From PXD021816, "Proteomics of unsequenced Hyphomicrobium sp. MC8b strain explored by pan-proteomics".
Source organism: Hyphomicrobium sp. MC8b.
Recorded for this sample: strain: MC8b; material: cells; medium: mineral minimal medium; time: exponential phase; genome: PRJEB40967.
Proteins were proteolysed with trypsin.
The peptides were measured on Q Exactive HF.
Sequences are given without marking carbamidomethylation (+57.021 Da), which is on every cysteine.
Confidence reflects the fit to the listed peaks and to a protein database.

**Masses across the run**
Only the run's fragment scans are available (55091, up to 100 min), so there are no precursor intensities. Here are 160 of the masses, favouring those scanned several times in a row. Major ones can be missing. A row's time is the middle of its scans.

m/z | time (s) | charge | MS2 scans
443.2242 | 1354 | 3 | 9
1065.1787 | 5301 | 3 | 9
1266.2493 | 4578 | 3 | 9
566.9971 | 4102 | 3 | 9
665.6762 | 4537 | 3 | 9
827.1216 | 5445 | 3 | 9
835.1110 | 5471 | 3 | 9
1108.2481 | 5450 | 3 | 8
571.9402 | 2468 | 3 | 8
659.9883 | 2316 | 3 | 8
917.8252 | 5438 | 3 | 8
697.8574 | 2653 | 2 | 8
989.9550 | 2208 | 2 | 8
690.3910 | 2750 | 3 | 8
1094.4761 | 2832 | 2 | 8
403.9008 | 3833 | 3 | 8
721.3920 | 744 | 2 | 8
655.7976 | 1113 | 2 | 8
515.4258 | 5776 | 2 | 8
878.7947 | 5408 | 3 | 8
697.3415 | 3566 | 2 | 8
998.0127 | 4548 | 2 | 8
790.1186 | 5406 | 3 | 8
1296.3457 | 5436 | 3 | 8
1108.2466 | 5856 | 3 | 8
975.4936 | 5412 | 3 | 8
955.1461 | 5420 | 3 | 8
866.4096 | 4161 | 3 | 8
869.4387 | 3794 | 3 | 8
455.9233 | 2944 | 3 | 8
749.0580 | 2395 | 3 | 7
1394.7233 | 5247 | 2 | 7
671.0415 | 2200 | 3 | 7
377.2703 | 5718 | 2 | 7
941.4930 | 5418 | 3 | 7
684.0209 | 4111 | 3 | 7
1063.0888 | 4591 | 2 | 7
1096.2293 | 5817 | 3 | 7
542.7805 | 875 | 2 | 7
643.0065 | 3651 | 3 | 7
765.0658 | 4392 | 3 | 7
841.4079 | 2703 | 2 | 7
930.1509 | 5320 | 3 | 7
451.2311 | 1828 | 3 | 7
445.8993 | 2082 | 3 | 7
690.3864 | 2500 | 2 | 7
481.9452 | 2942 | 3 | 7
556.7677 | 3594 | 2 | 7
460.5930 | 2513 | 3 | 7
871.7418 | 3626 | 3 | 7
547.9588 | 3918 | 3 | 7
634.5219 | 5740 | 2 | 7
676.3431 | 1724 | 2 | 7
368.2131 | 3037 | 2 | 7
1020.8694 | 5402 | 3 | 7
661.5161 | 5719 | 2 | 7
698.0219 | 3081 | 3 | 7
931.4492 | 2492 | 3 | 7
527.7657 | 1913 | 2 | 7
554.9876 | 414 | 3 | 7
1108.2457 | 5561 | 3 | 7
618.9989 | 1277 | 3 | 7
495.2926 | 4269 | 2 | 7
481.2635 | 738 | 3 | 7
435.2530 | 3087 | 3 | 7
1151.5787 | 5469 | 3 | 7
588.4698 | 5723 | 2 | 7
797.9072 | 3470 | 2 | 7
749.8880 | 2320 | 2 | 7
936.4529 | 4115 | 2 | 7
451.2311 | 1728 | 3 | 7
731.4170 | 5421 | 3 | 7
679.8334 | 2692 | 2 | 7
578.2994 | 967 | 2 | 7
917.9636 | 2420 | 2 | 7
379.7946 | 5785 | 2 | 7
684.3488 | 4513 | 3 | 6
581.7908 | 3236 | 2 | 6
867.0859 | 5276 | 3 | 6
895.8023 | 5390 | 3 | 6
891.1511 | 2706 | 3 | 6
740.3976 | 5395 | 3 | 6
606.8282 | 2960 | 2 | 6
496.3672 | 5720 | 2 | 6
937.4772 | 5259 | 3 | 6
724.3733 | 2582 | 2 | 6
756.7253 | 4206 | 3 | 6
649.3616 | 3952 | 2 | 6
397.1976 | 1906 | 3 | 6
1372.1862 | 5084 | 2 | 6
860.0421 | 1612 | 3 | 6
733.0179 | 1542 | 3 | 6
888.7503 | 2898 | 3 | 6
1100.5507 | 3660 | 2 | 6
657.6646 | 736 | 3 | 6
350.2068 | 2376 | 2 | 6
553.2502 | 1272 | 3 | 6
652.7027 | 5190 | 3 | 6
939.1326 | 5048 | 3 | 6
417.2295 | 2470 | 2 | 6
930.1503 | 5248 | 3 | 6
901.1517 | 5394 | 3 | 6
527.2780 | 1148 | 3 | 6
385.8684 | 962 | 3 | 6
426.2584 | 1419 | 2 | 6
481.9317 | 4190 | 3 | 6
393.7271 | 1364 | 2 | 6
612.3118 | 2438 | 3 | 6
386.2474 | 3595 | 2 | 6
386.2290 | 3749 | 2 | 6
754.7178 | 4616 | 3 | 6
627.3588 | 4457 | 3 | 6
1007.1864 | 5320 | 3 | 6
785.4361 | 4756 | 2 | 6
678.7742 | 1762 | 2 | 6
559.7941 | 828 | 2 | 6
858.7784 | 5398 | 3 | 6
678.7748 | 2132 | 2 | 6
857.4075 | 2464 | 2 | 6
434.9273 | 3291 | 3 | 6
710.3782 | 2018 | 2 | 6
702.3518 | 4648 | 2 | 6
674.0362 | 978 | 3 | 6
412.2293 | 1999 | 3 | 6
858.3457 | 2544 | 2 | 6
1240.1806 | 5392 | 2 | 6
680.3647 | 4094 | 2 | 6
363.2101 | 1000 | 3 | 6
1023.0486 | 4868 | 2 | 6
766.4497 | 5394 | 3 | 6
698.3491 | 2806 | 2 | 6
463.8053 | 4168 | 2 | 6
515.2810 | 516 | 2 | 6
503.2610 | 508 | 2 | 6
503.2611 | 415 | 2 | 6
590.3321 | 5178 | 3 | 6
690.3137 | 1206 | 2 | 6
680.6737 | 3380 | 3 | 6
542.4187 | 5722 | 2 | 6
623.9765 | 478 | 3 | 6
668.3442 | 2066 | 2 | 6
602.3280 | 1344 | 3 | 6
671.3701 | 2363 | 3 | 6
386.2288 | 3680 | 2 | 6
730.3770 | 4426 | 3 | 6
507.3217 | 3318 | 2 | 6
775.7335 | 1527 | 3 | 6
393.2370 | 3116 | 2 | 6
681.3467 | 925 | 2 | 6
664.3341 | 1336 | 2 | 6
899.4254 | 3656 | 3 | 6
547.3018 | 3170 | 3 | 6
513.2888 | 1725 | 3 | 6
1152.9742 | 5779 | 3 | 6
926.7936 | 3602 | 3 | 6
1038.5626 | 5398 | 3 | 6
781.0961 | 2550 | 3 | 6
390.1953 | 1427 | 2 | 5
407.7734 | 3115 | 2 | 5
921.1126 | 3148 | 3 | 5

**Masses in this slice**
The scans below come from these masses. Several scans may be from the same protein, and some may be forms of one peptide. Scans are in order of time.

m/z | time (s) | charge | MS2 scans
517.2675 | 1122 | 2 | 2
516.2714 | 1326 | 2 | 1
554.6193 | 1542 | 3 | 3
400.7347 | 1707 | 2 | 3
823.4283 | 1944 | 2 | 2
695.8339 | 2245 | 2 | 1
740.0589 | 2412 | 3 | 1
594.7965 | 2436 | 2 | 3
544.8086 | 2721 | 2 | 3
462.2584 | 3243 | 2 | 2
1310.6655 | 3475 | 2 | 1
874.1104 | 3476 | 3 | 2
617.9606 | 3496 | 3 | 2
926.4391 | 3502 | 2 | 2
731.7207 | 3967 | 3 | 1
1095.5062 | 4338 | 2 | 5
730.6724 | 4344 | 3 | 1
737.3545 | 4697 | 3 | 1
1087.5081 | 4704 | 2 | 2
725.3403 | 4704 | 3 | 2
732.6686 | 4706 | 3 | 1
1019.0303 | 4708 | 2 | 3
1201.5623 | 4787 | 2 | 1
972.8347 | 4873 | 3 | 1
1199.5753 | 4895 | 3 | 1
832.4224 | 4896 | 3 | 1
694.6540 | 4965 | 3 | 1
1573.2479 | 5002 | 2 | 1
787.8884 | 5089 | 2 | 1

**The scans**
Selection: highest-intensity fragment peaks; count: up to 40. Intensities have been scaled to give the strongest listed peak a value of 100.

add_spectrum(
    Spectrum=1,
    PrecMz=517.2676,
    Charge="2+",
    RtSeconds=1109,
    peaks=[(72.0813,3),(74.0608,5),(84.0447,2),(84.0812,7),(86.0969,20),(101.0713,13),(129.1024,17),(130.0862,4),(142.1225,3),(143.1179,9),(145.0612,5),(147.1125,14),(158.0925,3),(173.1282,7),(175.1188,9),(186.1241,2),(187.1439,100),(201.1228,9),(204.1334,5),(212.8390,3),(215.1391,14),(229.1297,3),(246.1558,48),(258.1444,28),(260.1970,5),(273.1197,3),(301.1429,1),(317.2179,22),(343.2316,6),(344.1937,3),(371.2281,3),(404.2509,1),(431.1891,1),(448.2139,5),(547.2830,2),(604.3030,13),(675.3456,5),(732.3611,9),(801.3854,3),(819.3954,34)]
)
Proposed sequence: TLSGAGVSDAR - high, 99%
Protein: Enoyl-[acyl-carrier-protein] reductase [NADH] (SAMN04488557_3440, A0A1I7NTP9, Hyphomicrobium facile)
Assignments: 72.08 = imm(V), 74.06 = a1+, 86.10 = imm(L/I), 145.06 = int(SG), 158.09 = y1-NH3+, 173.13 = int(LS-CO), 175.12 = y1+, 187.14 = a2+, 201.12 = int(LS), 215.14 = b2+, 229.13 = y2-NH3+, 246.16 = y2+, 258.14 = int(LSG), 273.12 = int(SGAG), 431.19 = y4-NH3+, 448.21 = y4+, 547.28 = y5+, 604.30 = y6+, 675.35 = y7+, 732.36 = y8+, 801.39 = y9-H2O+, 819.40 = y9+

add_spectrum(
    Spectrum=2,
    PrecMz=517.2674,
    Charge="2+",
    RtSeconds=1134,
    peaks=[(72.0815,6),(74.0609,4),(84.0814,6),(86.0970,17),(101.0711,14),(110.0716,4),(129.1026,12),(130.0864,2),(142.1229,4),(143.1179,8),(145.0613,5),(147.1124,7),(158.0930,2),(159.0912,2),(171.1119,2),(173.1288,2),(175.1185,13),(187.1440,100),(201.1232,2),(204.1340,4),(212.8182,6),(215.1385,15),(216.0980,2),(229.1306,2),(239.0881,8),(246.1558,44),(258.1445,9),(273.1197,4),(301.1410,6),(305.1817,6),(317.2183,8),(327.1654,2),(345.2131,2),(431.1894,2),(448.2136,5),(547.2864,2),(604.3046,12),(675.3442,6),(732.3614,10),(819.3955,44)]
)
Same precursor as scan 1 and at about the same time. The peaks in common include that scan's y1+, y2+, y4+, y5+, y6+, y7+, y8+ and y9+.
Proposed sequence: TLSGAGVSDAR - high, 99%
Protein: Enoyl-[acyl-carrier-protein] reductase [NADH] (SAMN04488557_3440, A0A1I7NTP9, Hyphomicrobium facile)
Assignments: 72.08 = imm(V), 74.06 = a1+, 86.10 = imm(L/I), 145.06 = int(SG), 158.09 = y1-NH3+, 173.13 = int(LS-CO), 175.12 = y1+, 187.14 = a2+, 201.12 = int(LS), 215.14 = b2+, 216.10 = int(SGA), 229.13 = y2-NH3+, 246.16 = y2+, 258.14 = int(LSG), 273.12 = int(SGAG), 431.19 = y4-NH3+, 448.21 = y4+, 547.29 = y5+, 604.30 = y6+, 675.34 = y7+, 732.36 = y8+, 819.40 = y9+

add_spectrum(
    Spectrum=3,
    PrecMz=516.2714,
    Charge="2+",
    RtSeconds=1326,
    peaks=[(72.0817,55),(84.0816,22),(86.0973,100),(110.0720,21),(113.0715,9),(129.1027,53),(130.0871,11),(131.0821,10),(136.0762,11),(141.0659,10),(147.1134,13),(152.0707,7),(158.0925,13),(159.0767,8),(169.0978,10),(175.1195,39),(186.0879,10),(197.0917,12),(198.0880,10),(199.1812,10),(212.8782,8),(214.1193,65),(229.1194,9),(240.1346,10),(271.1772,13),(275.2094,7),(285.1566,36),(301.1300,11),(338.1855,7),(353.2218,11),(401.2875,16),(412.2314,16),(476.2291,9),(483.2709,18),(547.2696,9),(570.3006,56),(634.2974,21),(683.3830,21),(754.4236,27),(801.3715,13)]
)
Proposed sequence: VNALSAGPM(+15.99)R - high, 98%
Protein: Enoyl-[acyl-carrier-protein] reductase [NADH] (SAMN04488557_3440, A0A1I7NTP9, Hyphomicrobium facile)
Assignments: 72.08 = imm(V), 86.10 = imm(L/I), 131.08 = int(SA-CO), 141.07 = int(SA-H2O), 158.09 = y1-NH3+, 159.08 = int(SA), 175.12 = y1+, 186.09 = int(NA), 197.09 = b2-NH3+, 214.12 = b2+, 285.16 = b3+, 412.23 = y4-CH4SO+, 476.23 = y4+, 483.27 = y5-CH4SO+, 547.27 = y5+, 570.30 = y6-CH4SO+, 634.30 = y6+, 683.38 = y7-CH4SO+, 754.42 = y8-CH4SO+

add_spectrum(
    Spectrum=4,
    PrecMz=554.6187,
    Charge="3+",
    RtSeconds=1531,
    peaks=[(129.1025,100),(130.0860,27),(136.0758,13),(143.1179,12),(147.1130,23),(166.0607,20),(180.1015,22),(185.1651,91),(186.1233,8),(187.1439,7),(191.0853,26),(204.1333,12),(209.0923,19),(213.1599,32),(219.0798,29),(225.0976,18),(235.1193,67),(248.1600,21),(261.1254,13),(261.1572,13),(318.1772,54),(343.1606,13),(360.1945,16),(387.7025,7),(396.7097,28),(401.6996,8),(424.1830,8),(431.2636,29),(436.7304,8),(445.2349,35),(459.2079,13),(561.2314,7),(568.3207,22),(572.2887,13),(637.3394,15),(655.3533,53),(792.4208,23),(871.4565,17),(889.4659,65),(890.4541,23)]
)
Proposed sequence: VIM(+15.99)AGGIDPHSHIGGGK - high, 99%
Protein: Formylmethanofuran dehydrogenase, subunit A (SAMN04488557_3754, A0A1I7NVB7, Hyphomicrobium facile)
Assignments: 129.10 = y1-H2O+, 130.09 = y1-NH3+, 147.11 = y1+, 185.17 = a2+, 186.12 = y2-H2O+, 191.09 = int(M(+15.99)A-CO), 204.13 = y2+, 213.16 = b2+, 219.08 = int(M(+15.99)A), 225.10 = int(HS), 235.12 = int(PH), 261.13 = int(IM(+15.99)), 261.16 = y3+, 318.18 = y4+, 343.16 = int(GGID), 360.19 = b3+, 387.70 = y8-H2O++, 396.71 = y8++, 431.26 = y5+, 445.23 = y9++, 459.21 = int(PHSH), 568.32 = y6+, 637.34 = y7-H2O+, 655.35 = y7+, 871.46 = y9-H2O+, 889.47 = y9+

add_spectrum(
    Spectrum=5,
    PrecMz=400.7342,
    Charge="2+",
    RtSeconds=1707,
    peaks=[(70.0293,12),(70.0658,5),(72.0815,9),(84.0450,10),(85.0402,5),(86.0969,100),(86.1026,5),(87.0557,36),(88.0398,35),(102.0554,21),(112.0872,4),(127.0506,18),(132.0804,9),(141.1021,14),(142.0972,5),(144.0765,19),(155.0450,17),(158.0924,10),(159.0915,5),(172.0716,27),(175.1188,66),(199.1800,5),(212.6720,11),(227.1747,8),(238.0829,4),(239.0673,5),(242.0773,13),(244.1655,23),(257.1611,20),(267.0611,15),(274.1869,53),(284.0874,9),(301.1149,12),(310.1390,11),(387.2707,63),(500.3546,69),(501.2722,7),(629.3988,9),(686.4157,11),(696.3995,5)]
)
Proposed sequence: NGELIVR - fairly high, 95%
Protein: Formylmethanofuran dehydrogenase, subunit A (SAMN04488557_3754, A0A1I7NVB7, Hyphomicrobium facile)
Assignments: 72.08 = imm(V), 84.05 = imm(E-H2O), 86.10 = imm(L/I), 87.06 = a1+, 102.06 = imm(E), 112.09 = imm(R-NH3), 144.08 = a2+, 155.05 = b2-NH3+, 158.09 = y1-NH3+, 172.07 = b2+, 175.12 = y1+, 199.18 = int(LI-CO), 227.17 = int(LI), 257.16 = y2-NH3+, 274.19 = y2+, 284.09 = b3-NH3+, 301.11 = b3+, 387.27 = y3+, 500.35 = y4+, 629.40 = y5+, 686.42 = y6+

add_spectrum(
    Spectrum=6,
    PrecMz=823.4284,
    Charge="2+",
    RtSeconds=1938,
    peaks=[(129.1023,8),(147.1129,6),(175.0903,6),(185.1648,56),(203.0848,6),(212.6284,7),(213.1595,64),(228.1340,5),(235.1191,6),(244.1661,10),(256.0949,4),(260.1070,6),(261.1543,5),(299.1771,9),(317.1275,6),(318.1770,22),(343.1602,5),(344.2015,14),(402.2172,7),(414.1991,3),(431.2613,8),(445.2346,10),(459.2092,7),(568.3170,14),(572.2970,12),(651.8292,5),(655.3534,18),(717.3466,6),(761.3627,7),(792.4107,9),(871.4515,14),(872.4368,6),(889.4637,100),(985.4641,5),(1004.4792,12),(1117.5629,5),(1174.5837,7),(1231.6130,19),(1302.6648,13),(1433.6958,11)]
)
Against scan 4, the neutral mass is about 15.99 Da lighter. Shared peaks include scan 4's y1+, y3+, y4+, y5+, y6+, y7+, y9+ and y9++. Shifted by that mass: scan 4's b3+ to 344.20.
Proposed sequence: VIMAGGIDPHSHIGGGK - high, 99%
Protein: Formylmethanofuran dehydrogenase, subunit A (SAMN04488557_3754, A0A1I7NVB7, Hyphomicrobium facile)
Assignments: 129.10 = y1-H2O+, 147.11 = y1+, 175.09 = int(MA-CO), 185.16 = a2+, 203.08 = int(MA), 213.16 = b2+, 228.13 = int(GGI), 235.12 = int(PH), 260.11 = int(MAG), 261.15 = y3+, 317.13 = int(MAGG), 318.18 = y4+, 343.16 = int(GGID), 344.20 = b3+, 431.26 = y5+, 445.23 = y9++, 459.21 = int(PHSH), 568.32 = y6+, 572.30 = int(PHSHI), 651.83 = y14++, 655.35 = y7+, 717.35 = y15++, 792.41 = y8+, 871.45 = y9-H2O+, 872.44 = y9-NH3+, 889.46 = y9+, 1004.48 = y10+, 1117.56 = y11+, 1174.58 = y12+, 1231.61 = y13+, 1302.66 = y14+, 1433.70 = y15+

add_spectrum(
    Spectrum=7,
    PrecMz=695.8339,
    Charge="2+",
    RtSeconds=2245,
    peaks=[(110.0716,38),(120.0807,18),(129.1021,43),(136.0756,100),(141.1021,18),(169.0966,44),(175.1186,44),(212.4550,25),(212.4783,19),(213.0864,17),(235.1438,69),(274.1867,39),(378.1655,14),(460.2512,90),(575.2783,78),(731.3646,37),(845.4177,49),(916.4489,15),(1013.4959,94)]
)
Proposed sequence: VYDPANGVDGEVR - high, 99%
Protein: Formylmethanofuran dehydrogenase, subunit A (SAMN04488557_3754, A0A1I7NVB7, Hyphomicrobium facile)
Assignments: 136.08 = imm(Y), 141.10 = int(PA-CO), 169.10 = int(PA), 175.12 = y1+, 213.09 = int(DP), 235.14 = a2+, 274.19 = y2+, 378.17 = b3+, 460.25 = y4+, 575.28 = y5+, 731.36 = y7+, 845.42 = y8+, 916.45 = y9+, 1013.50 = y10+

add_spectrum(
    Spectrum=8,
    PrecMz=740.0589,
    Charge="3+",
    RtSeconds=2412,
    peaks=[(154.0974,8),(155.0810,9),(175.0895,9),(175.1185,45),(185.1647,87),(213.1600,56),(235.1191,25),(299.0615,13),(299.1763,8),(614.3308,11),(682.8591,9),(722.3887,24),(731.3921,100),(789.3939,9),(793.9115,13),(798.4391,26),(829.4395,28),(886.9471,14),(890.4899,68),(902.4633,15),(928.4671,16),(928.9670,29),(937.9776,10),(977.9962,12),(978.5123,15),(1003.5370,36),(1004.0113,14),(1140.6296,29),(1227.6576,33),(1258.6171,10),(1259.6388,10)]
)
Against scan 6, the neutral mass is about 572.31 Da heavier. The peaks in common include scan 6's b2+. Moved by the same mass, divided by the ion's charge: scan 6's y4+ to 890.49 (y9+ here), y6+ to 1140.63 (y11+ here), y7+ to 1227.66 (y12+ here), y9++ to 731.39 (y14++ here), y14++ to 937.98 (y19++ here).
Proposed sequence: VIMAGGIDPHSHIGGGKMTIAR - fairly high, 90%
Protein: Formylmethanofuran dehydrogenase, subunit A (SAMN04488557_3754, A0A1I7NVB7, Hyphomicrobium facile)
Assignments: 175.12 = y1+, 185.16 = a2+, 213.16 = b2+, 235.12 = int(PH), 614.33 = y12++, 682.86 = y13++, 722.39 = y14-H2O++, 731.39 = y14++, 890.49 = y9+, 902.46 = y18++, 928.97 = y19-H2O++, 937.98 = y19++, 978.00 = b20-H2O++, 978.51 = b20-NH3++, 1140.63 = y11+, 1227.66 = y12+

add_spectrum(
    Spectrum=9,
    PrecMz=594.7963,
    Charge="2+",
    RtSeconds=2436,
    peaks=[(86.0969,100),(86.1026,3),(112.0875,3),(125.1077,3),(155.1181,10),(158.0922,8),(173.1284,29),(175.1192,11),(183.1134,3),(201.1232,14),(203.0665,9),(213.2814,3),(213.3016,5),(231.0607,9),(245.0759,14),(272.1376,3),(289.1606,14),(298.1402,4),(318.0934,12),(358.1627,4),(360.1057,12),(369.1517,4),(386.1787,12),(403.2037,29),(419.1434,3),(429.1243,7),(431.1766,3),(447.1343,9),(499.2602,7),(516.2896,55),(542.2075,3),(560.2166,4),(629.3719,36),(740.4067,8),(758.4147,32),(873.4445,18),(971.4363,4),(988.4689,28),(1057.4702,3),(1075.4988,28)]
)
Proposed sequence: no peptide assigned

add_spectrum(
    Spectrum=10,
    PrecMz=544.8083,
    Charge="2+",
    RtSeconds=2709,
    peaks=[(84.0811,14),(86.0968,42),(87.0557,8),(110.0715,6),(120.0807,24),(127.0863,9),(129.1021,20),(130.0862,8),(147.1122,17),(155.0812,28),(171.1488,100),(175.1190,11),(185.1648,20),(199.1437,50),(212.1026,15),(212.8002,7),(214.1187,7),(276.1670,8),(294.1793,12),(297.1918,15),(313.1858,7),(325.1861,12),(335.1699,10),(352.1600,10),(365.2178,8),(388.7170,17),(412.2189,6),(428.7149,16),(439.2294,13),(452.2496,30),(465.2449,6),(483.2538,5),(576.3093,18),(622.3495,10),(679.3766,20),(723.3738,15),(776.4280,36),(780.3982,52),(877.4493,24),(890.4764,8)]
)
Proposed sequence: VVNPGGISAFK - high, 99%
Protein: Formylmethanofuran dehydrogenase, subunit A (SAMN04488557_3754, A0A1I7NVB7, Hyphomicrobium facile)
Assignments: 84.08 = imm(K-NH3), 86.10 = imm(L/I), 87.06 = imm(N), 120.08 = imm(F), 127.09 = int(PG-CO), 129.10 = y1-H2O+, 130.09 = y1-NH3+, 147.11 = y1+, 155.08 = int(PG), 171.15 = a2+, 199.14 = b2+, 212.10 = int(NP), 214.12 = int(VN), 294.18 = y2+, 313.19 = b3+, 325.19 = int(PGGI), 365.22 = y3+, 388.72 = y8++, 412.22 = int(PGGIS), 452.25 = y4+, 483.25 = int(PGGISA), 622.35 = y6+, 679.38 = y7+, 776.43 = y8+, 890.48 = y9+

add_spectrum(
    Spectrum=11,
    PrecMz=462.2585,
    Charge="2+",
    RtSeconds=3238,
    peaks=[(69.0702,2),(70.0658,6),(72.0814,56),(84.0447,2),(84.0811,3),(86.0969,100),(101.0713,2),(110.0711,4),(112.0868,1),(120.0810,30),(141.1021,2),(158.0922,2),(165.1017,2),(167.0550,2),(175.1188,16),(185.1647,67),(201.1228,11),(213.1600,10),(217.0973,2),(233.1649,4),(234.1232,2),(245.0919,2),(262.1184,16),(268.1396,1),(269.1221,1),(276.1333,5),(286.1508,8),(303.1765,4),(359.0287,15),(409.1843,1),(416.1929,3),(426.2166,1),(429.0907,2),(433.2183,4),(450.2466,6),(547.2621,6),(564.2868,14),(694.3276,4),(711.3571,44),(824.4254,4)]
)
Proposed sequence: VIFNFQR - high, 99%
Protein: Enoyl-[acyl-carrier-protein] reductase [NADH] (SAMN04488557_3440, A0A1I7NTP9, Hyphomicrobium facile)
Assignments: 72.08 = imm(V), 84.04 = imm(Q-NH3), 86.10 = imm(L/I), 101.07 = imm(Q), 112.09 = imm(R-NH3), 120.08 = imm(F), 158.09 = y1-NH3+, 175.12 = y1+, 185.16 = a2+, 213.16 = b2+, 234.12 = int(FN-CO), 262.12 = int(FN), 276.13 = int(FQ), 286.15 = y2-NH3+, 303.18 = y2+, 409.18 = int(FNF), 433.22 = y3-NH3+, 450.25 = y3+, 547.26 = y4-NH3+, 564.29 = y4+, 694.33 = y5-NH3+, 711.36 = y5+

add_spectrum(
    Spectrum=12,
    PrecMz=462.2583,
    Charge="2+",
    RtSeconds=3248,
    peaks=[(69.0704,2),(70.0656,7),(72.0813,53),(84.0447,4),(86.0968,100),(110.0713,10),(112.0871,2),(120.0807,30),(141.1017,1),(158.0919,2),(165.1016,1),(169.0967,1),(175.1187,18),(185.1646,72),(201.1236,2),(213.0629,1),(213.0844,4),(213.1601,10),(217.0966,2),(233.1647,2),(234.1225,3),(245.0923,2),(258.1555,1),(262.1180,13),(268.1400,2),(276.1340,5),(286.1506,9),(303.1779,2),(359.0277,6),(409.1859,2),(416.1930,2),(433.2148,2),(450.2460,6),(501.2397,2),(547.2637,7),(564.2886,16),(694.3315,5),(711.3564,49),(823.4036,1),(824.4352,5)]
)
The same precursor as scan 11 and at about the same time. Recurring here: that scan's b2+, y1+, y2+, y3+, y4+ and y5+.
Proposed sequence: VIFNFQR - high, 99%
Protein: Enoyl-[acyl-carrier-protein] reductase [NADH] (SAMN04488557_3440, A0A1I7NTP9, Hyphomicrobium facile)
Assignments: 72.08 = imm(V), 84.04 = imm(Q-NH3), 86.10 = imm(L/I), 112.09 = imm(R-NH3), 120.08 = imm(F), 158.09 = y1-NH3+, 175.12 = y1+, 185.16 = a2+, 213.16 = b2+, 234.12 = int(FN-CO), 262.12 = int(FN), 276.13 = int(FQ), 286.15 = y2-NH3+, 303.18 = y2+, 409.19 = int(FNF), 433.21 = y3-NH3+, 450.25 = y3+, 547.26 = y4-NH3+, 564.29 = y4+, 694.33 = y5-NH3+, 711.36 = y5+, 824.44 = y6+

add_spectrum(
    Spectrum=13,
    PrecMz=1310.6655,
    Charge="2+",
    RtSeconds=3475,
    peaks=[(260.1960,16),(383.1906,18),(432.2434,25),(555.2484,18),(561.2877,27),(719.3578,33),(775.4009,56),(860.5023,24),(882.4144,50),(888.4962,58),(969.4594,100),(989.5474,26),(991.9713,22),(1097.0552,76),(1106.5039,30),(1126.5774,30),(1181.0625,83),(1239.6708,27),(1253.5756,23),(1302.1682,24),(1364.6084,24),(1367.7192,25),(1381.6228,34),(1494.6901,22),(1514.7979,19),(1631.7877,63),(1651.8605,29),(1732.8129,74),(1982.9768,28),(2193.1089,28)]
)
Proposed sequence: GAEGLPIHLTHIQFHSYGTEGDLK - high, 99%
Protein: Formylmethanofuran dehydrogenase, subunit A (SAMN04488557_3754, A0A1I7NVB7, Hyphomicrobium facile)
Assignments: 260.20 = y2+, 432.24 = y4+, 561.29 = y5+, 719.36 = y7+, 775.40 = b8+, 882.41 = y8+, 888.50 = b9+, 969.46 = y9+, 989.55 = b10+, 991.97 = y17++, 1097.06 = y19++, 1106.50 = y10+, 1181.06 = b22++, 1239.67 = b12+, 1253.58 = y11+, 1302.17 = p-NH3++, 1364.61 = y12-NH3+, 1367.72 = b13+, 1381.62 = y12+, 1514.80 = b14+, 1631.79 = y14+, 1651.86 = b15+, 1732.81 = y15+, 1982.98 = y17+, 2193.11 = y19+

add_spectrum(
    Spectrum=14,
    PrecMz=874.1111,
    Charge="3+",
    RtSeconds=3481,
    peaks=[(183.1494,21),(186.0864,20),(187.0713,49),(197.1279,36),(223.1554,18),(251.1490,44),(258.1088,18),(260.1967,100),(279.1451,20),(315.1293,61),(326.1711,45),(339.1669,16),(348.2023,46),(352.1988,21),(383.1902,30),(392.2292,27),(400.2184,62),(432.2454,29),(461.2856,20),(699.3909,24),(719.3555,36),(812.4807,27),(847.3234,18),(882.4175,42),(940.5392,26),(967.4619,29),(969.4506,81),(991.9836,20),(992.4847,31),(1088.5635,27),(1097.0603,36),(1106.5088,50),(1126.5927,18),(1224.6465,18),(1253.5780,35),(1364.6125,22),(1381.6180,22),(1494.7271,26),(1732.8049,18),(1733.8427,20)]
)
Same neutral mass as scan 13, at another charge and at about the same time. The peaks in common include scan 13's y8+, y9+, y10+, y11+, y12+, y15+, y17++ and y19++.
Proposed sequence: GAEGLPIHLTHIQFHSYGTEGDLK - high, 99%
Protein: Formylmethanofuran dehydrogenase, subunit A (SAMN04488557_3754, A0A1I7NVB7, Hyphomicrobium facile)
Assignments: 187.07 = int(EG), 223.16 = int(IH-CO), 251.15 = int(IH), 258.11 = b3+, 260.20 = y2+, 315.13 = b4+, 348.20 = int(PIH), 352.20 = int(HLT), 432.25 = y4+, 461.29 = int(LPIH), 699.39 = int(PIHLTH), 719.36 = y7+, 882.42 = y8+, 969.45 = y9+, 991.98 = y17++, 992.48 = y17++ isotope, 1097.06 = y19++, 1106.51 = y10+, 1126.59 = b11+, 1253.58 = y11+, 1364.61 = y12-NH3+, 1381.62 = y12+, 1494.73 = y13+, 1732.80 = y15+

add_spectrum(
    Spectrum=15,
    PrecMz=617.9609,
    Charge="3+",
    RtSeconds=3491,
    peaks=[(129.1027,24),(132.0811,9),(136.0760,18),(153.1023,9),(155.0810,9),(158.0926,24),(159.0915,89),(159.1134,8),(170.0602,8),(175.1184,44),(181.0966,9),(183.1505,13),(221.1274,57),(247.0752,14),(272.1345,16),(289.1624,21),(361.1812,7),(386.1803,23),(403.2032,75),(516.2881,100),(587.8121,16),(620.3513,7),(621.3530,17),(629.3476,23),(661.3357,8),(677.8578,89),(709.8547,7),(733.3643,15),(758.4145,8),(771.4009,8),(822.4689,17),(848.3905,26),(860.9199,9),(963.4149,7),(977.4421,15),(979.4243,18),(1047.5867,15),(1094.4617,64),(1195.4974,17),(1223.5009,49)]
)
Proposed sequence: unassigned

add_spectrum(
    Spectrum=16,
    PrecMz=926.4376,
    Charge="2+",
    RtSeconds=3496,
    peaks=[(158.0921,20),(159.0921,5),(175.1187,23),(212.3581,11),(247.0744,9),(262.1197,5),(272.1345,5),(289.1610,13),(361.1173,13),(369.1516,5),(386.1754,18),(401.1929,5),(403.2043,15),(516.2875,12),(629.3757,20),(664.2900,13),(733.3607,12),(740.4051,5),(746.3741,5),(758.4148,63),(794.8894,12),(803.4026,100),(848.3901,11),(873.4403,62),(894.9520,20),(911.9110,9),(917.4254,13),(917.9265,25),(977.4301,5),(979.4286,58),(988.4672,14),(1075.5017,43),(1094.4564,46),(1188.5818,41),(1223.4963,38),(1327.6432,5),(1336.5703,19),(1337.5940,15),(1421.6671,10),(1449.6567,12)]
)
Proposed sequence: not identified

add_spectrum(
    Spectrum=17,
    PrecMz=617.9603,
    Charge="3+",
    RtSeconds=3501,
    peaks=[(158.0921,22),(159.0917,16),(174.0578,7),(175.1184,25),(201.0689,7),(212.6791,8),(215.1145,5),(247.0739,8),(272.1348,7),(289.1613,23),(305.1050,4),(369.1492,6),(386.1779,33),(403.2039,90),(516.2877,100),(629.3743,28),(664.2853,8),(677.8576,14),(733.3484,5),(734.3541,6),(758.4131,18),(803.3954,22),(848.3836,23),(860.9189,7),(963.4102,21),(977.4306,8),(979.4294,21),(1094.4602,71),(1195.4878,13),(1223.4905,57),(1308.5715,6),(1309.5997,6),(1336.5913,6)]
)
Proposed sequence: none found

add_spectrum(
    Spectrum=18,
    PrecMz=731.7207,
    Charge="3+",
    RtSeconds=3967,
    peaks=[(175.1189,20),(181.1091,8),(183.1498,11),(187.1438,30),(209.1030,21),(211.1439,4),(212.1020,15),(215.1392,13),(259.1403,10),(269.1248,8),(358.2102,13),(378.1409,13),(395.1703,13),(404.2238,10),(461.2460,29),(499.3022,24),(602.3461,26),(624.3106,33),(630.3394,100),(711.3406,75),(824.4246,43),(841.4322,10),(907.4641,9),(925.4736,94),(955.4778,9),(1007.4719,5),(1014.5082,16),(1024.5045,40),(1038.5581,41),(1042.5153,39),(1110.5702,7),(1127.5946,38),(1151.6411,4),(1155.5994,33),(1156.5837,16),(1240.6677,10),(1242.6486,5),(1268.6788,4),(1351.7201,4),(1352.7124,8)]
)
Proposed sequence: RAAALM(+15.99)PNGGSLITLSYGGATR - high, 99%
Protein: Enoyl-[acyl-carrier-protein] reductase [NADH] (SAMN04488557_3440, A0A1I7NTP9, Hyphomicrobium facile)
Assignments: 175.12 = y1+, 187.14 = int(IT-CO), 212.10 = int(PN), 215.14 = int(IT), 259.14 = y2-NH3+, 269.12 = int(PNG), 404.22 = y4+, 461.25 = y5+, 602.35 = a6+, 624.31 = y6+, 630.34 = b6+, 711.34 = y7+, 824.42 = y8+, 841.43 = b8+, 907.46 = y9-H2O+, 925.47 = y9+, 955.48 = b10+, 1014.51 = a11+, 1024.50 = b11-H2O+, 1038.56 = y10+, 1042.52 = b11+, 1127.59 = a12+, 1151.64 = y11+, 1155.60 = b12+, 1268.68 = b13+, 1351.72 = b14-H2O+, 1352.71 = y14+

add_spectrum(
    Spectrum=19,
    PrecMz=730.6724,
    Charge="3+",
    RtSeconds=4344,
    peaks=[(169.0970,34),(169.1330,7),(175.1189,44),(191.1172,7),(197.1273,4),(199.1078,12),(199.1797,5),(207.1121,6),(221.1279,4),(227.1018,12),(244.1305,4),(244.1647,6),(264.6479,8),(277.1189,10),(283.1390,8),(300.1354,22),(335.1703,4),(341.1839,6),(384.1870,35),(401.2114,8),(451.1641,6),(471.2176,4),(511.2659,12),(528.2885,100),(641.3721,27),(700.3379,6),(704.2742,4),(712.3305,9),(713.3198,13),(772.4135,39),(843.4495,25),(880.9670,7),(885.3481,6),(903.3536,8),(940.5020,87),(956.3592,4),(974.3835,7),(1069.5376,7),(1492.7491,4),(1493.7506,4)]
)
Proposed sequence: YAEM(+15.99)GYTAAFEPAMLPANAR - fairly high, 90%
Protein: Formylmethanofuran dehydrogenase, subunit A (SAMN04488557_3754, A0A1I7NVB7, Hyphomicrobium facile)
Assignments: 169.10 = int(PA), 175.12 = y1+, 199.11 = int(EP-CO), 207.11 = a2+, 227.10 = int(EP), 244.13 = int(TAA), 264.65 = y5++, 277.12 = int(FE), 283.14 = int(PAN), 300.14 = int(PAM), 511.27 = y5-NH3+, 528.29 = y5+, 641.37 = y6+, 772.41 = y7+, 843.45 = y8+, 885.35 = b8-H2O+, 903.35 = b8+, 940.50 = y9+, 974.38 = b9+, 1069.54 = y10+

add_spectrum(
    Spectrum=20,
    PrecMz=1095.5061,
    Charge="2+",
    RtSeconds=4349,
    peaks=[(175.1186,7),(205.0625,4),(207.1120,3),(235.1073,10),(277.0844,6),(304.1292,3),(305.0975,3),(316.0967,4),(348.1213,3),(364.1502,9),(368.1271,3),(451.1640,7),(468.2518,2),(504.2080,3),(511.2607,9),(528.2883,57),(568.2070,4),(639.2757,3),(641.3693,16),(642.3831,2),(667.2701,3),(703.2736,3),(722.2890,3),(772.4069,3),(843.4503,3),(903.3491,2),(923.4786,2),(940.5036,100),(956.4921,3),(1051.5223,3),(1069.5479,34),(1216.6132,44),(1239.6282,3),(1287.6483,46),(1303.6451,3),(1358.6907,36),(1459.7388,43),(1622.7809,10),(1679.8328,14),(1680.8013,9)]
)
Same neutral mass as scan 19, at another charge and at about the same time. Shared peaks include scan 19's b8+, y1+, y5+, y6+, y7+, y8+, y9+ and y10+.
Proposed sequence: YAEM(+15.99)GYTAAFEPAMLPANAR - high, 99%
Protein: Formylmethanofuran dehydrogenase, subunit A (SAMN04488557_3754, A0A1I7NVB7, Hyphomicrobium facile)
Assignments: 175.12 = y1+, 205.06 = int(M(+15.99)G), 207.11 = a2+, 235.11 = b2+, 277.08 = int(EM(+15.99)), 348.12 = int(AEM(+15.99)), 364.15 = b3+, 368.13 = int(M(+15.99)GY), 504.21 = b5-CH4SO+, 511.26 = y5-NH3+, 528.29 = y5+, 568.21 = b5+, 641.37 = y6+, 667.27 = b6-CH4SO+, 772.41 = y7+, 843.45 = y8+, 903.35 = b8+, 923.48 = y9-NH3+, 940.50 = y9+, 1069.55 = y10+, 1216.61 = y11+, 1287.65 = y12+, 1358.69 = y13+, 1459.74 = y14+, 1679.83 = y16+

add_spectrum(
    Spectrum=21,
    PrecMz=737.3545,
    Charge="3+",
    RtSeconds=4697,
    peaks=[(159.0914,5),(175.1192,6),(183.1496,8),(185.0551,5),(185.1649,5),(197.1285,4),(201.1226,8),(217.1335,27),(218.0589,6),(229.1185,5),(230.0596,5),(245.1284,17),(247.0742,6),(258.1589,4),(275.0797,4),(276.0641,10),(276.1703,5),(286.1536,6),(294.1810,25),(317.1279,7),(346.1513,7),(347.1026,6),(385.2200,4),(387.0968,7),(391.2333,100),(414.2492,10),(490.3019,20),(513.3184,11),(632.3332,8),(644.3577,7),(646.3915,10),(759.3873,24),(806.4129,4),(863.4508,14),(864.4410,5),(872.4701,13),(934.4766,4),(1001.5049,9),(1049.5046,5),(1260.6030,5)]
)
Proposed sequence: KWVVMDIECDAGCGVVPFK - high, 99%
Protein: Formylmethanofuran dehydrogenase, subunit A (SAMN04488557_3754, A0A1I7NVB7, Hyphomicrobium facile)
Assignments: 159.09 = imm(W), 197.13 = int(VP), 201.12 = int(DI-CO), 217.13 = int(PF-CO), 218.06 = int(GC), 229.12 = int(DI), 245.13 = int(PF), 247.07 = int(MD), 258.16 = int(WV-CO), 275.08 = int(GCG), 276.06 = int(CD), 276.17 = y2-H2O+, 286.15 = int(WV), 294.18 = y2+, 317.13 = int(CGV), 347.10 = int(CDA), 385.22 = int(WVV), 391.23 = y3+, 414.25 = b3+, 490.30 = y4+, 513.32 = b4+, 644.36 = b5+, 646.39 = y6+, 759.39 = b6+, 806.41 = y7+, 863.45 = y8+, 872.47 = b7+, 934.48 = y9+, 1001.50 = b8+, 1049.50 = y10+

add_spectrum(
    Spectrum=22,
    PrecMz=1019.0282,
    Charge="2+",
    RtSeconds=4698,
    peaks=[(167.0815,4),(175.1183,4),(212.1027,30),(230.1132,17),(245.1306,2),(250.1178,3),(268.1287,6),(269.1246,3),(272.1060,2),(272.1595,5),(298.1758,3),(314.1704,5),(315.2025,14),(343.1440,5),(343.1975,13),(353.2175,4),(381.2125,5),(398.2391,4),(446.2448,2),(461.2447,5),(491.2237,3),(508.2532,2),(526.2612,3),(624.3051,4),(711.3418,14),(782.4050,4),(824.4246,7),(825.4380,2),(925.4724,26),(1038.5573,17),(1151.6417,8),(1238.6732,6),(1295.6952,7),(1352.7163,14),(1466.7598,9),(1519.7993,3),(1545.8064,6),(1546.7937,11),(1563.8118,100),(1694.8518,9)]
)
Compared with scan 18, the neutral mass is about 156.10 Da lighter. Recurring here: that scan's y5+, y6+, y7+, y8+, y9+, y10+, y11+ and y14+.
Proposed sequence: AAALM(+15.99)PNGGSLITLSYGGATR - high, 99%
Protein: Enoyl-[acyl-carrier-protein] reductase [NADH] (SAMN04488557_3440, A0A1I7NTP9, Hyphomicrobium facile)
Assignments: 175.12 = y1+, 212.10 = int(PN), 230.11 = int(GAT), 269.12 = int(PNG), 461.24 = y5+, 526.26 = int(PNGGSL), 624.31 = y6+, 711.34 = y7+, 782.41 = y16++, 824.42 = y8+, 925.47 = y9+, 1038.56 = y10+, 1151.64 = y11+, 1238.67 = y12+, 1295.70 = y13+, 1352.72 = y14+, 1466.76 = y15+, 1545.81 = y16-H2O+, 1546.79 = y16-NH3+, 1563.81 = y16+

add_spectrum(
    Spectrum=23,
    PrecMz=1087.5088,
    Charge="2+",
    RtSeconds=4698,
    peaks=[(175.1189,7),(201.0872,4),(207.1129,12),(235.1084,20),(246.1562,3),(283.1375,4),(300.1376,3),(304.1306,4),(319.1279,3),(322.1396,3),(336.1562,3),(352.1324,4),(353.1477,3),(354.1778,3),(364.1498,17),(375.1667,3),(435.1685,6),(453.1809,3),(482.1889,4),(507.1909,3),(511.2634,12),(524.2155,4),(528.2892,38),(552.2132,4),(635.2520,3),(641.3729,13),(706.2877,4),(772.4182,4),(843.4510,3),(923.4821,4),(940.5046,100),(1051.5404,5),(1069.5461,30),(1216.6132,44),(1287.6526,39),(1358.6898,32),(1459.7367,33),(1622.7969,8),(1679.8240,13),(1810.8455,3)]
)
Against scan 19, the neutral mass is about 15.99 Da lighter. Shared peaks include scan 19's y1+, y5+, y6+, y7+, y8+, y9+ and y10+.
Proposed sequence: YAEMGYTAAFEPAMLPANAR - high, 99%
Protein: Formylmethanofuran dehydrogenase, subunit A (SAMN04488557_3754, A0A1I7NVB7, Hyphomicrobium facile)
Assignments: 175.12 = y1+, 201.09 = int(AE), 207.11 = a2+, 235.11 = b2+, 246.16 = y2+, 300.14 = int(PAM), 304.13 = int(GYT-H2O), 322.14 = int(GYT), 336.16 = a3+, 352.13 = int(MGY), 354.18 = int(PANA), 364.15 = b3+, 453.18 = int(MGYT), 511.26 = y5-NH3+, 524.22 = a5+, 528.29 = y5+, 552.21 = b5+, 641.37 = y6+, 772.42 = y7+, 843.45 = y8+, 923.48 = y9-NH3+, 940.50 = y9+, 1051.54 = y10-H2O+, 1069.55 = y10+, 1216.61 = y11+, 1287.65 = y12+, 1358.69 = y13+, 1459.74 = y14+, 1622.80 = y15+, 1679.82 = y16+

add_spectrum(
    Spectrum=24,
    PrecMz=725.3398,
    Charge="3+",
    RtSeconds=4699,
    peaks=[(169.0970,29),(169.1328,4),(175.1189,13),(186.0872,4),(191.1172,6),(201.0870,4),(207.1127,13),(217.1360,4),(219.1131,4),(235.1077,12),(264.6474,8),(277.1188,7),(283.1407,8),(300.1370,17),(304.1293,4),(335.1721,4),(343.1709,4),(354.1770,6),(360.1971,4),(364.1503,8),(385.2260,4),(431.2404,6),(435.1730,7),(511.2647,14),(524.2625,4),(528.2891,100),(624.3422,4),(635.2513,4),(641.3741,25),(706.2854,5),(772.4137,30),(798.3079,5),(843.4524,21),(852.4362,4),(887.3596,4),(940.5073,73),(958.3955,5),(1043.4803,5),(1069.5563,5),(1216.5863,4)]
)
The same neutral mass as scan 23, in a different charge state and at about the same time. The peaks in common include scan 23's b3+, y1+, y5+, y6+, y7+, y8+, y9+ and y10+.
Proposed sequence: YAEMGYTAAFEPAMLPANAR - high, 99%
Protein: Formylmethanofuran dehydrogenase, subunit A (SAMN04488557_3754, A0A1I7NVB7, Hyphomicrobium facile)
Assignments: 169.10 = int(PA), 175.12 = y1+, 186.09 = int(AN), 191.12 = int(AF-CO), 201.09 = int(AE), 207.11 = a2+, 219.11 = int(AF), 235.11 = b2+, 264.65 = y5++, 277.12 = int(FE), 283.14 = int(PAN), 300.14 = int(PAM), 343.17 = y3-NH3+, 354.18 = int(PANA), 360.20 = y3+, 364.15 = b3+, 431.24 = y4+, 511.26 = y5-NH3+, 528.29 = y5+, 624.34 = y6-NH3+, 641.37 = y6+, 772.41 = y7+, 798.31 = b7-H2O+, 843.45 = y8+, 887.36 = b8+, 940.51 = y9+, 958.40 = b9+, 1069.56 = y10+

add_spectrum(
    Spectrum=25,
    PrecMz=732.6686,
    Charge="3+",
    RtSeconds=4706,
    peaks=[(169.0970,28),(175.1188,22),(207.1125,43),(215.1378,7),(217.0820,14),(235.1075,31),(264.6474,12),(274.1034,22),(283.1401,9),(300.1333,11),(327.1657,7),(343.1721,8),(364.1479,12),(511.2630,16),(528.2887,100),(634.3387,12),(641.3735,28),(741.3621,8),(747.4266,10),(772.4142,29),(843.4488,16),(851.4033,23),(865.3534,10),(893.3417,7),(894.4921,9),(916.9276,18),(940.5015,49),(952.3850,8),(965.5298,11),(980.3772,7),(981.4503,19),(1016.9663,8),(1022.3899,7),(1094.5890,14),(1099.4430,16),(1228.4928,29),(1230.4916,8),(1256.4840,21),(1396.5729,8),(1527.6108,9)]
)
Relative to scan 23, the neutral mass is about 21.98 Da heavier. The peaks in common include scan 23's b2+, b3+, y1+, y5+, y6+, y7+, y8+ and y9+.
Proposed sequence: YAEMGYTAAFEPAMLPANAR and a sodium ion in place of a proton (+21.982 Da), position not fixed by the fragments - fairly high, 90%
Protein: Formylmethanofuran dehydrogenase, subunit A (SAMN04488557_3754, A0A1I7NVB7, Hyphomicrobium facile)
Assignments: 169.10 = int(PA), 175.12 = y1+, 207.11 = a2+, 235.11 = b2+, 264.65 = y5++, 283.14 = int(PAN), 343.17 = y3-NH3+, 364.15 = b3+, 511.26 = y5-NH3+, 528.29 = y5+, 641.37 = y6+, 741.36 = y14++, 772.41 = y7+, 843.45 = y8+, 851.40 = y16++, 916.93 = y17++, 940.50 = y9+, 981.45 = y18++, 1016.97 = y19++, 1228.49 = a11+, 1256.48 = b11+

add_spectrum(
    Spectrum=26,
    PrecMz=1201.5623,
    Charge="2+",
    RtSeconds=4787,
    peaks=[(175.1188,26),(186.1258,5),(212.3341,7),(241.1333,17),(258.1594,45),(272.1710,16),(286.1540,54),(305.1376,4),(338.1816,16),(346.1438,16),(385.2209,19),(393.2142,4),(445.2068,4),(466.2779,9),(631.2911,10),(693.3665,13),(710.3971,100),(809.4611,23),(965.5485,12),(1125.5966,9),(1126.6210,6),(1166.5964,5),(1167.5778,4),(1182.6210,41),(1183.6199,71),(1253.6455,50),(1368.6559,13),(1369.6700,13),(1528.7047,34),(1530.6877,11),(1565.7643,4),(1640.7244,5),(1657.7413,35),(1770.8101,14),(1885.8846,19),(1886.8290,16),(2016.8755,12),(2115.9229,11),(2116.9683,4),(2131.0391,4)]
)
Proposed sequence: WVVMDIECDAGCGVVPFKYR selected as M+1 - high, 99%
Protein: Formylmethanofuran dehydrogenase, subunit A (SAMN04488557_3754, A0A1I7NVB7, Hyphomicrobium facile)
Assignments: 175.12 = y1+, 258.16 = a2+, 286.15 = b2+, 338.18 = y2+, 346.14 = int(VMD), 385.22 = b3+, 466.28 = y3+, 631.29 = b5+, 693.37 = y5-NH3+, 710.40 = y5+, 809.46 = y6+, 965.55 = y8+, 1125.60 = y9+, 1182.62 = y10+, 1183.62 = y10+ isotope, 1253.65 = y11+, 1368.66 = y12+, 1369.67 = y12+ isotope, 1528.70 = y13+, 1640.72 = y14-NH3+, 1657.74 = y14+, 1770.81 = y15+, 1885.88 = y16+, 2016.88 = y17+

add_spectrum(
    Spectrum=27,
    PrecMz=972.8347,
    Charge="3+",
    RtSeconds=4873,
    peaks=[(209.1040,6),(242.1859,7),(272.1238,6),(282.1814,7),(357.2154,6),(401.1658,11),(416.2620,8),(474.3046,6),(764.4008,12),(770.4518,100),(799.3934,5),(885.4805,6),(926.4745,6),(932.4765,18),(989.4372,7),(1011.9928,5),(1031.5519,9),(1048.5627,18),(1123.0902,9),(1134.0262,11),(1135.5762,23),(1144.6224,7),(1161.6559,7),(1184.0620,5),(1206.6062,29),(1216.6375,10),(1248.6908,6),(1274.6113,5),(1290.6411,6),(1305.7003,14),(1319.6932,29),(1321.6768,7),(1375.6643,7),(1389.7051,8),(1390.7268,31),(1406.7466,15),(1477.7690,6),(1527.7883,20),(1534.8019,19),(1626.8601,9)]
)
Proposed sequence: IKEEW(+15.99)GGLDFVVHALAYSDPKELAGR - very low, 35%
Protein: Enoyl-[acyl-carrier-protein] reductase [NADH] (SAMN04488557_3440, A0A1I7NTP9, Hyphomicrobium facile), if the peptide is right
Assignments: 209.10 = int(HA), 242.19 = b2+, 416.26 = y4+, 764.40 = y14++, 770.45 = y7+, 885.48 = y8+, 1135.58 = y10+, 1206.61 = y11+, 1290.64 = b11+, 1319.69 = y12+, 1389.71 = b12+, 1390.73 = y13+, 1527.79 = y14+, 1626.86 = y15+

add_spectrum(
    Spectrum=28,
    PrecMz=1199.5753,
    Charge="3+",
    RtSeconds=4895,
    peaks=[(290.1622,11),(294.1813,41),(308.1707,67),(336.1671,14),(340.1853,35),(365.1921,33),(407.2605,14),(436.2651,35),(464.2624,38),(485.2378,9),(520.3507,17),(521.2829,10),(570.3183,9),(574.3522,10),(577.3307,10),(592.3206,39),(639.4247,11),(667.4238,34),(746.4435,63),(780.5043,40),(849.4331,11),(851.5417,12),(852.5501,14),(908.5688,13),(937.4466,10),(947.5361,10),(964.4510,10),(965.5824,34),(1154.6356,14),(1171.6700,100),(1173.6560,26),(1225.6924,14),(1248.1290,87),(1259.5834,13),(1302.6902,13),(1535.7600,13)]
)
Proposed sequence: GHLGVGAWADITVYDDNPDREAM(+15.99)FTTPELLFK selected as M+2 - medium, 70% or GHLGVGAWADITVYDDN(+0.98)PDREAM(+15.99)FTTPELLFK selected as M+1 - very low, 15%
Protein: Formylmethanofuran dehydrogenase, subunit A (SAMN04488557_3754, A0A1I7NVB7, Hyphomicrobium facile)
Assignments under the best match: 290.16 = b3-H2O+, 294.18 = y2+, 308.17 = b3+, 340.19 = int(PEL), 365.19 = b4+, 407.26 = y3+, 436.27 = a5+, 464.26 = b5+, 520.35 = y4+, 521.28 = b6+, 592.32 = b7+, 746.44 = y6+, 849.43 = b9+, 964.45 = b10+, 1259.58 = y21++

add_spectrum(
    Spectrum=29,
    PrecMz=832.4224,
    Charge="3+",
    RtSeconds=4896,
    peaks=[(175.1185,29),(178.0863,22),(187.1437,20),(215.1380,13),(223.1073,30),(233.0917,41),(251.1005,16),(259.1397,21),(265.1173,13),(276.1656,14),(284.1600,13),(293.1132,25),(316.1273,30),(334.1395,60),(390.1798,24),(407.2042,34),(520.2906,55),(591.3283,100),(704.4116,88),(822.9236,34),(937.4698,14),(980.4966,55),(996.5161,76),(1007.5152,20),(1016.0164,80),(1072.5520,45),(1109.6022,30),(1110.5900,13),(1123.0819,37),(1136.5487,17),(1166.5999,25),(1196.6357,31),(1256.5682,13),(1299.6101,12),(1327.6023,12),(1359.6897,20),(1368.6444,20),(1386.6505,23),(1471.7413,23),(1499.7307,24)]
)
Proposed sequence: YSTLASLDREYSLYEIAIMTR - high, 99%
Protein: Formylmethanofuran dehydrogenase, subunit A (SAMN04488557_3754, A0A1I7NVB7, Hyphomicrobium facile)
Assignments: 175.12 = y1+, 187.14 = int(TL-CO), 215.14 = int(TL), 223.11 = a2+, 233.09 = b2-H2O+, 251.10 = b2+, 259.14 = y2-NH3+, 265.12 = int(EY-CO), 276.17 = y2+, 293.11 = int(EY), 334.14 = b3-H2O+, 390.18 = y3-NH3+, 407.20 = y3+, 520.29 = y4+, 591.33 = y5+, 704.41 = y6+, 822.92 = y13++, 980.50 = y16++, 996.52 = y8+, 1007.52 = b9+, 1016.02 = y17++, 1072.55 = y18++, 1109.60 = y9+, 1123.08 = y19++, 1136.55 = b10+, 1166.60 = y20++, 1196.64 = y10+, 1299.61 = b11+, 1359.69 = y11+, 1368.64 = b12-H2O+, 1386.65 = b12+, 1471.74 = a13+, 1499.73 = b13+

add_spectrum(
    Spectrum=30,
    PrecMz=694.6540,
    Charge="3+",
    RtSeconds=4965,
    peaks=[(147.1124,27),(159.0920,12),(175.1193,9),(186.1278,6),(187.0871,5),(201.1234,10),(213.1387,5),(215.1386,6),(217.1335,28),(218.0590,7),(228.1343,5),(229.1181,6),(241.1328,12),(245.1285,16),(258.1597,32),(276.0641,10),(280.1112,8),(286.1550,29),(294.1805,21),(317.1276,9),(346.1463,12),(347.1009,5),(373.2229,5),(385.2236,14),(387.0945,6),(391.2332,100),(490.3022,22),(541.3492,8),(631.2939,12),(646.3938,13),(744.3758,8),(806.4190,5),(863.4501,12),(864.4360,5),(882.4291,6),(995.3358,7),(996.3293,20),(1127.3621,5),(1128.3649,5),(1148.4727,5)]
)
Compared with scan 21, the neutral mass is about 128.10 Da lighter. Recurring here: that scan's y2+, y3+, y4+, y6+, y7+ and y8+. Shifted by that mass: that scan's b3+ to 286.16 (b2+ here), b4+ to 385.22 (b3+ here), b6+ to 631.29 (b5+ here), b7+ to 744.38 (b6+ here).
Proposed sequence: WVVMDIECDAGCGVVPFK - high, 99%
Protein: Formylmethanofuran dehydrogenase, subunit A (SAMN04488557_3754, A0A1I7NVB7, Hyphomicrobium facile)
Assignments: 147.11 = y1+, 159.09 = imm(W), 201.12 = int(DI-CO), 217.13 = int(PF-CO), 218.06 = int(GC), 229.12 = int(DI), 245.13 = int(PF), 258.16 = a2+, 276.06 = int(CD), 286.16 = b2+, 294.18 = y2+, 317.13 = int(CGV), 347.10 = int(CDA), 373.22 = y3-H2O+, 385.22 = b3+, 391.23 = y3+, 490.30 = y4+, 631.29 = b5+, 646.39 = y6+, 744.38 = b6+, 806.42 = y7+, 863.45 = y8+, 1148.47 = b9+

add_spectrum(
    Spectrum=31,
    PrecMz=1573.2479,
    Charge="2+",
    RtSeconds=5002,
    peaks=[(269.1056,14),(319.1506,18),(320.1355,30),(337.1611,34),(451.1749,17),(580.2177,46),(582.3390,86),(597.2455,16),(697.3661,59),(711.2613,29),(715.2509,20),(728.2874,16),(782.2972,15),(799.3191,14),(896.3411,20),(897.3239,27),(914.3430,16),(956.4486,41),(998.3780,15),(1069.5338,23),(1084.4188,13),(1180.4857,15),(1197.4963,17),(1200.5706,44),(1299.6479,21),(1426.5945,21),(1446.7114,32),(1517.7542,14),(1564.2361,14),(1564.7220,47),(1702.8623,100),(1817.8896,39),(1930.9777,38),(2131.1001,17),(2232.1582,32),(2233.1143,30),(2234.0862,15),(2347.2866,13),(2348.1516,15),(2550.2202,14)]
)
Proposed sequence: not identified

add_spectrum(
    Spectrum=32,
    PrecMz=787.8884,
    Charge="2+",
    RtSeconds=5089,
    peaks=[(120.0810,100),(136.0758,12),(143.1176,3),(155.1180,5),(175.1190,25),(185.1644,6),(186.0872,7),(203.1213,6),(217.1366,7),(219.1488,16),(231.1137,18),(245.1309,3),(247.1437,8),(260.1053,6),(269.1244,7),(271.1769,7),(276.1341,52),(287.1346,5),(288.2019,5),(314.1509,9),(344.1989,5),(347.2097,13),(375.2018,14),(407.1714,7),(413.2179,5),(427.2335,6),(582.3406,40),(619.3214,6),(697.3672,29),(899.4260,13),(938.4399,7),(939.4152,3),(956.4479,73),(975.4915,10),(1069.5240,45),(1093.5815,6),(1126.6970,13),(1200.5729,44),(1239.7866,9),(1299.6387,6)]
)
Proposed sequence: GAFVMLGSDDFFLR - high, 99%
Protein: Formylmethanofuran dehydrogenase, subunit A (SAMN04488557_3754, A0A1I7NVB7, Hyphomicrobium facile)
Assignments: 120.08 = imm(F), 175.12 = y1+, 217.14 = int(ML-CO), 219.15 = int(FV-CO), 245.13 = int(ML), 247.14 = int(FV), 271.18 = y2-NH3+, 276.13 = b3+, 288.20 = y2+, 344.20 = int(VML), 347.21 = a4+, 375.20 = b4+, 582.34 = y4+, 619.32 = b6+, 697.37 = y5+, 899.43 = y7+, 938.44 = y8-H2O+, 939.42 = y8-NH3+, 956.45 = y8+, 1069.52 = y9+, 1200.57 = y10+, 1299.64 = y11+

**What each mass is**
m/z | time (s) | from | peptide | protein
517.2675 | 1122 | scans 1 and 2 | TLSGAGVSDAR | Enoyl-[acyl-carrier-protein] reductase [NADH] (A0A1I7NTP9)
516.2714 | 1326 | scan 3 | VNALSAGPM(+15.99)R | Enoyl-[acyl-carrier-protein] reductase [NADH] (A0A1I7NTP9)
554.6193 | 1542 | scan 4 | VIM(+15.99)AGGIDPHSHIGGGK | Formylmethanofuran dehydrogenase, subunit A (A0A1I7NVB7)
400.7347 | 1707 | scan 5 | NGELIVR | Formylmethanofuran dehydrogenase, subunit A (A0A1I7NVB7)
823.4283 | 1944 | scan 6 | VIMAGGIDPHSHIGGGK | Formylmethanofuran dehydrogenase, subunit A (A0A1I7NVB7)
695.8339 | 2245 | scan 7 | VYDPANGVDGEVR | Formylmethanofuran dehydrogenase, subunit A (A0A1I7NVB7)
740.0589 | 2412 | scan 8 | VIMAGGIDPHSHIGGGKMTIAR | Formylmethanofuran dehydrogenase, subunit A (A0A1I7NVB7)
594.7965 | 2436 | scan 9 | no label | -
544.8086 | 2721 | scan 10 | VVNPGGISAFK | Formylmethanofuran dehydrogenase, subunit A (A0A1I7NVB7)
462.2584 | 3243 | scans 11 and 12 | VIFNFQR | Enoyl-[acyl-carrier-protein] reductase [NADH] (A0A1I7NTP9)
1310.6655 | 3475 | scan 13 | GAEGLPIHLTHIQFHSYGTEGDLK | Formylmethanofuran dehydrogenase, subunit A (A0A1I7NVB7)
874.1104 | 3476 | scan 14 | GAEGLPIHLTHIQFHSYGTEGDLK | Formylmethanofuran dehydrogenase, subunit A (A0A1I7NVB7)
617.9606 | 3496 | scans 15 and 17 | no label | -
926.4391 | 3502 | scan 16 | no label | -
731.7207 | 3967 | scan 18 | RAAALM(+15.99)PNGGSLITLSYGGATR | Enoyl-[acyl-carrier-protein] reductase [NADH] (A0A1I7NTP9)
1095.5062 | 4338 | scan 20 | YAEM(+15.99)GYTAAFEPAMLPANAR | Formylmethanofuran dehydrogenase, subunit A (A0A1I7NVB7)
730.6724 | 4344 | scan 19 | YAEM(+15.99)GYTAAFEPAMLPANAR | Formylmethanofuran dehydrogenase, subunit A (A0A1I7NVB7)
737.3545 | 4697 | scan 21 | KWVVMDIECDAGCGVVPFK | Formylmethanofuran dehydrogenase, subunit A (A0A1I7NVB7)
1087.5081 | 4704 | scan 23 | YAEMGYTAAFEPAMLPANAR | Formylmethanofuran dehydrogenase, subunit A (A0A1I7NVB7)
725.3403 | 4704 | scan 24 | YAEMGYTAAFEPAMLPANAR | Formylmethanofuran dehydrogenase, subunit A (A0A1I7NVB7)
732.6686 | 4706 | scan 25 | YAEMGYTAAFEPAMLPANAR with a sodium ion in place of a proton (+21.982 Da) (unlocalised) | Formylmethanofuran dehydrogenase, subunit A (A0A1I7NVB7)
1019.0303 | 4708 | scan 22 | AAALM(+15.99)PNGGSLITLSYGGATR | Enoyl-[acyl-carrier-protein] reductase [NADH] (A0A1I7NTP9)
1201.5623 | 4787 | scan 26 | WVVMDIECDAGCGVVPFKYR selected as M+1 | Formylmethanofuran dehydrogenase, subunit A (A0A1I7NVB7)
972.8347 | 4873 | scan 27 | IKEEW(+15.99)GGLDFVVHALAYSDPKELAGR (only a guess) | Enoyl-[acyl-carrier-protein] reductase [NADH] (A0A1I7NTP9), if the peptide is right
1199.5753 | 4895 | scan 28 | GHLGVGAWADITVYDDNPDREAM(+15.99)FTTPELLFK selected as M+2 (uncertain) | Formylmethanofuran dehydrogenase, subunit A (A0A1I7NVB7)
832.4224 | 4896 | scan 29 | YSTLASLDREYSLYEIAIMTR | Formylmethanofuran dehydrogenase, subunit A (A0A1I7NVB7)
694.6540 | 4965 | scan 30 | WVVMDIECDAGCGVVPFK | Formylmethanofuran dehydrogenase, subunit A (A0A1I7NVB7)
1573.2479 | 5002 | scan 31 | no label | -
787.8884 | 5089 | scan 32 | GAFVMLGSDDFFLR | Formylmethanofuran dehydrogenase, subunit A (A0A1I7NVB7)

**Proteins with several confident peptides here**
- Scans 1, 2, 3, 11, 12, 18 and 22: 5 peptides of Enoyl-[acyl-carrier-protein] reductase [NADH] (SAMN04488557_3440, A0A1I7NTP9, Hyphomicrobium facile). These scans cover residues 138-159 and 192-219 of its 289 residues. Scan 27 may belong here too.
- Scans 4, 5, 6, 7, 8, 10, 13, 14, 19, 20, 21, 23, 24, 25, 26, 28, 29, 30 and 32: 13 peptides of Formylmethanofuran dehydrogenase, subunit A (SAMN04488557_3754, A0A1I7NVB7, Hyphomicrobium facile). These scans cover residues 10-22, 50-71, 107-126, 141-154, 183-193, 254-277, 328-348, 416-436 and 449-487 of its 554 residues.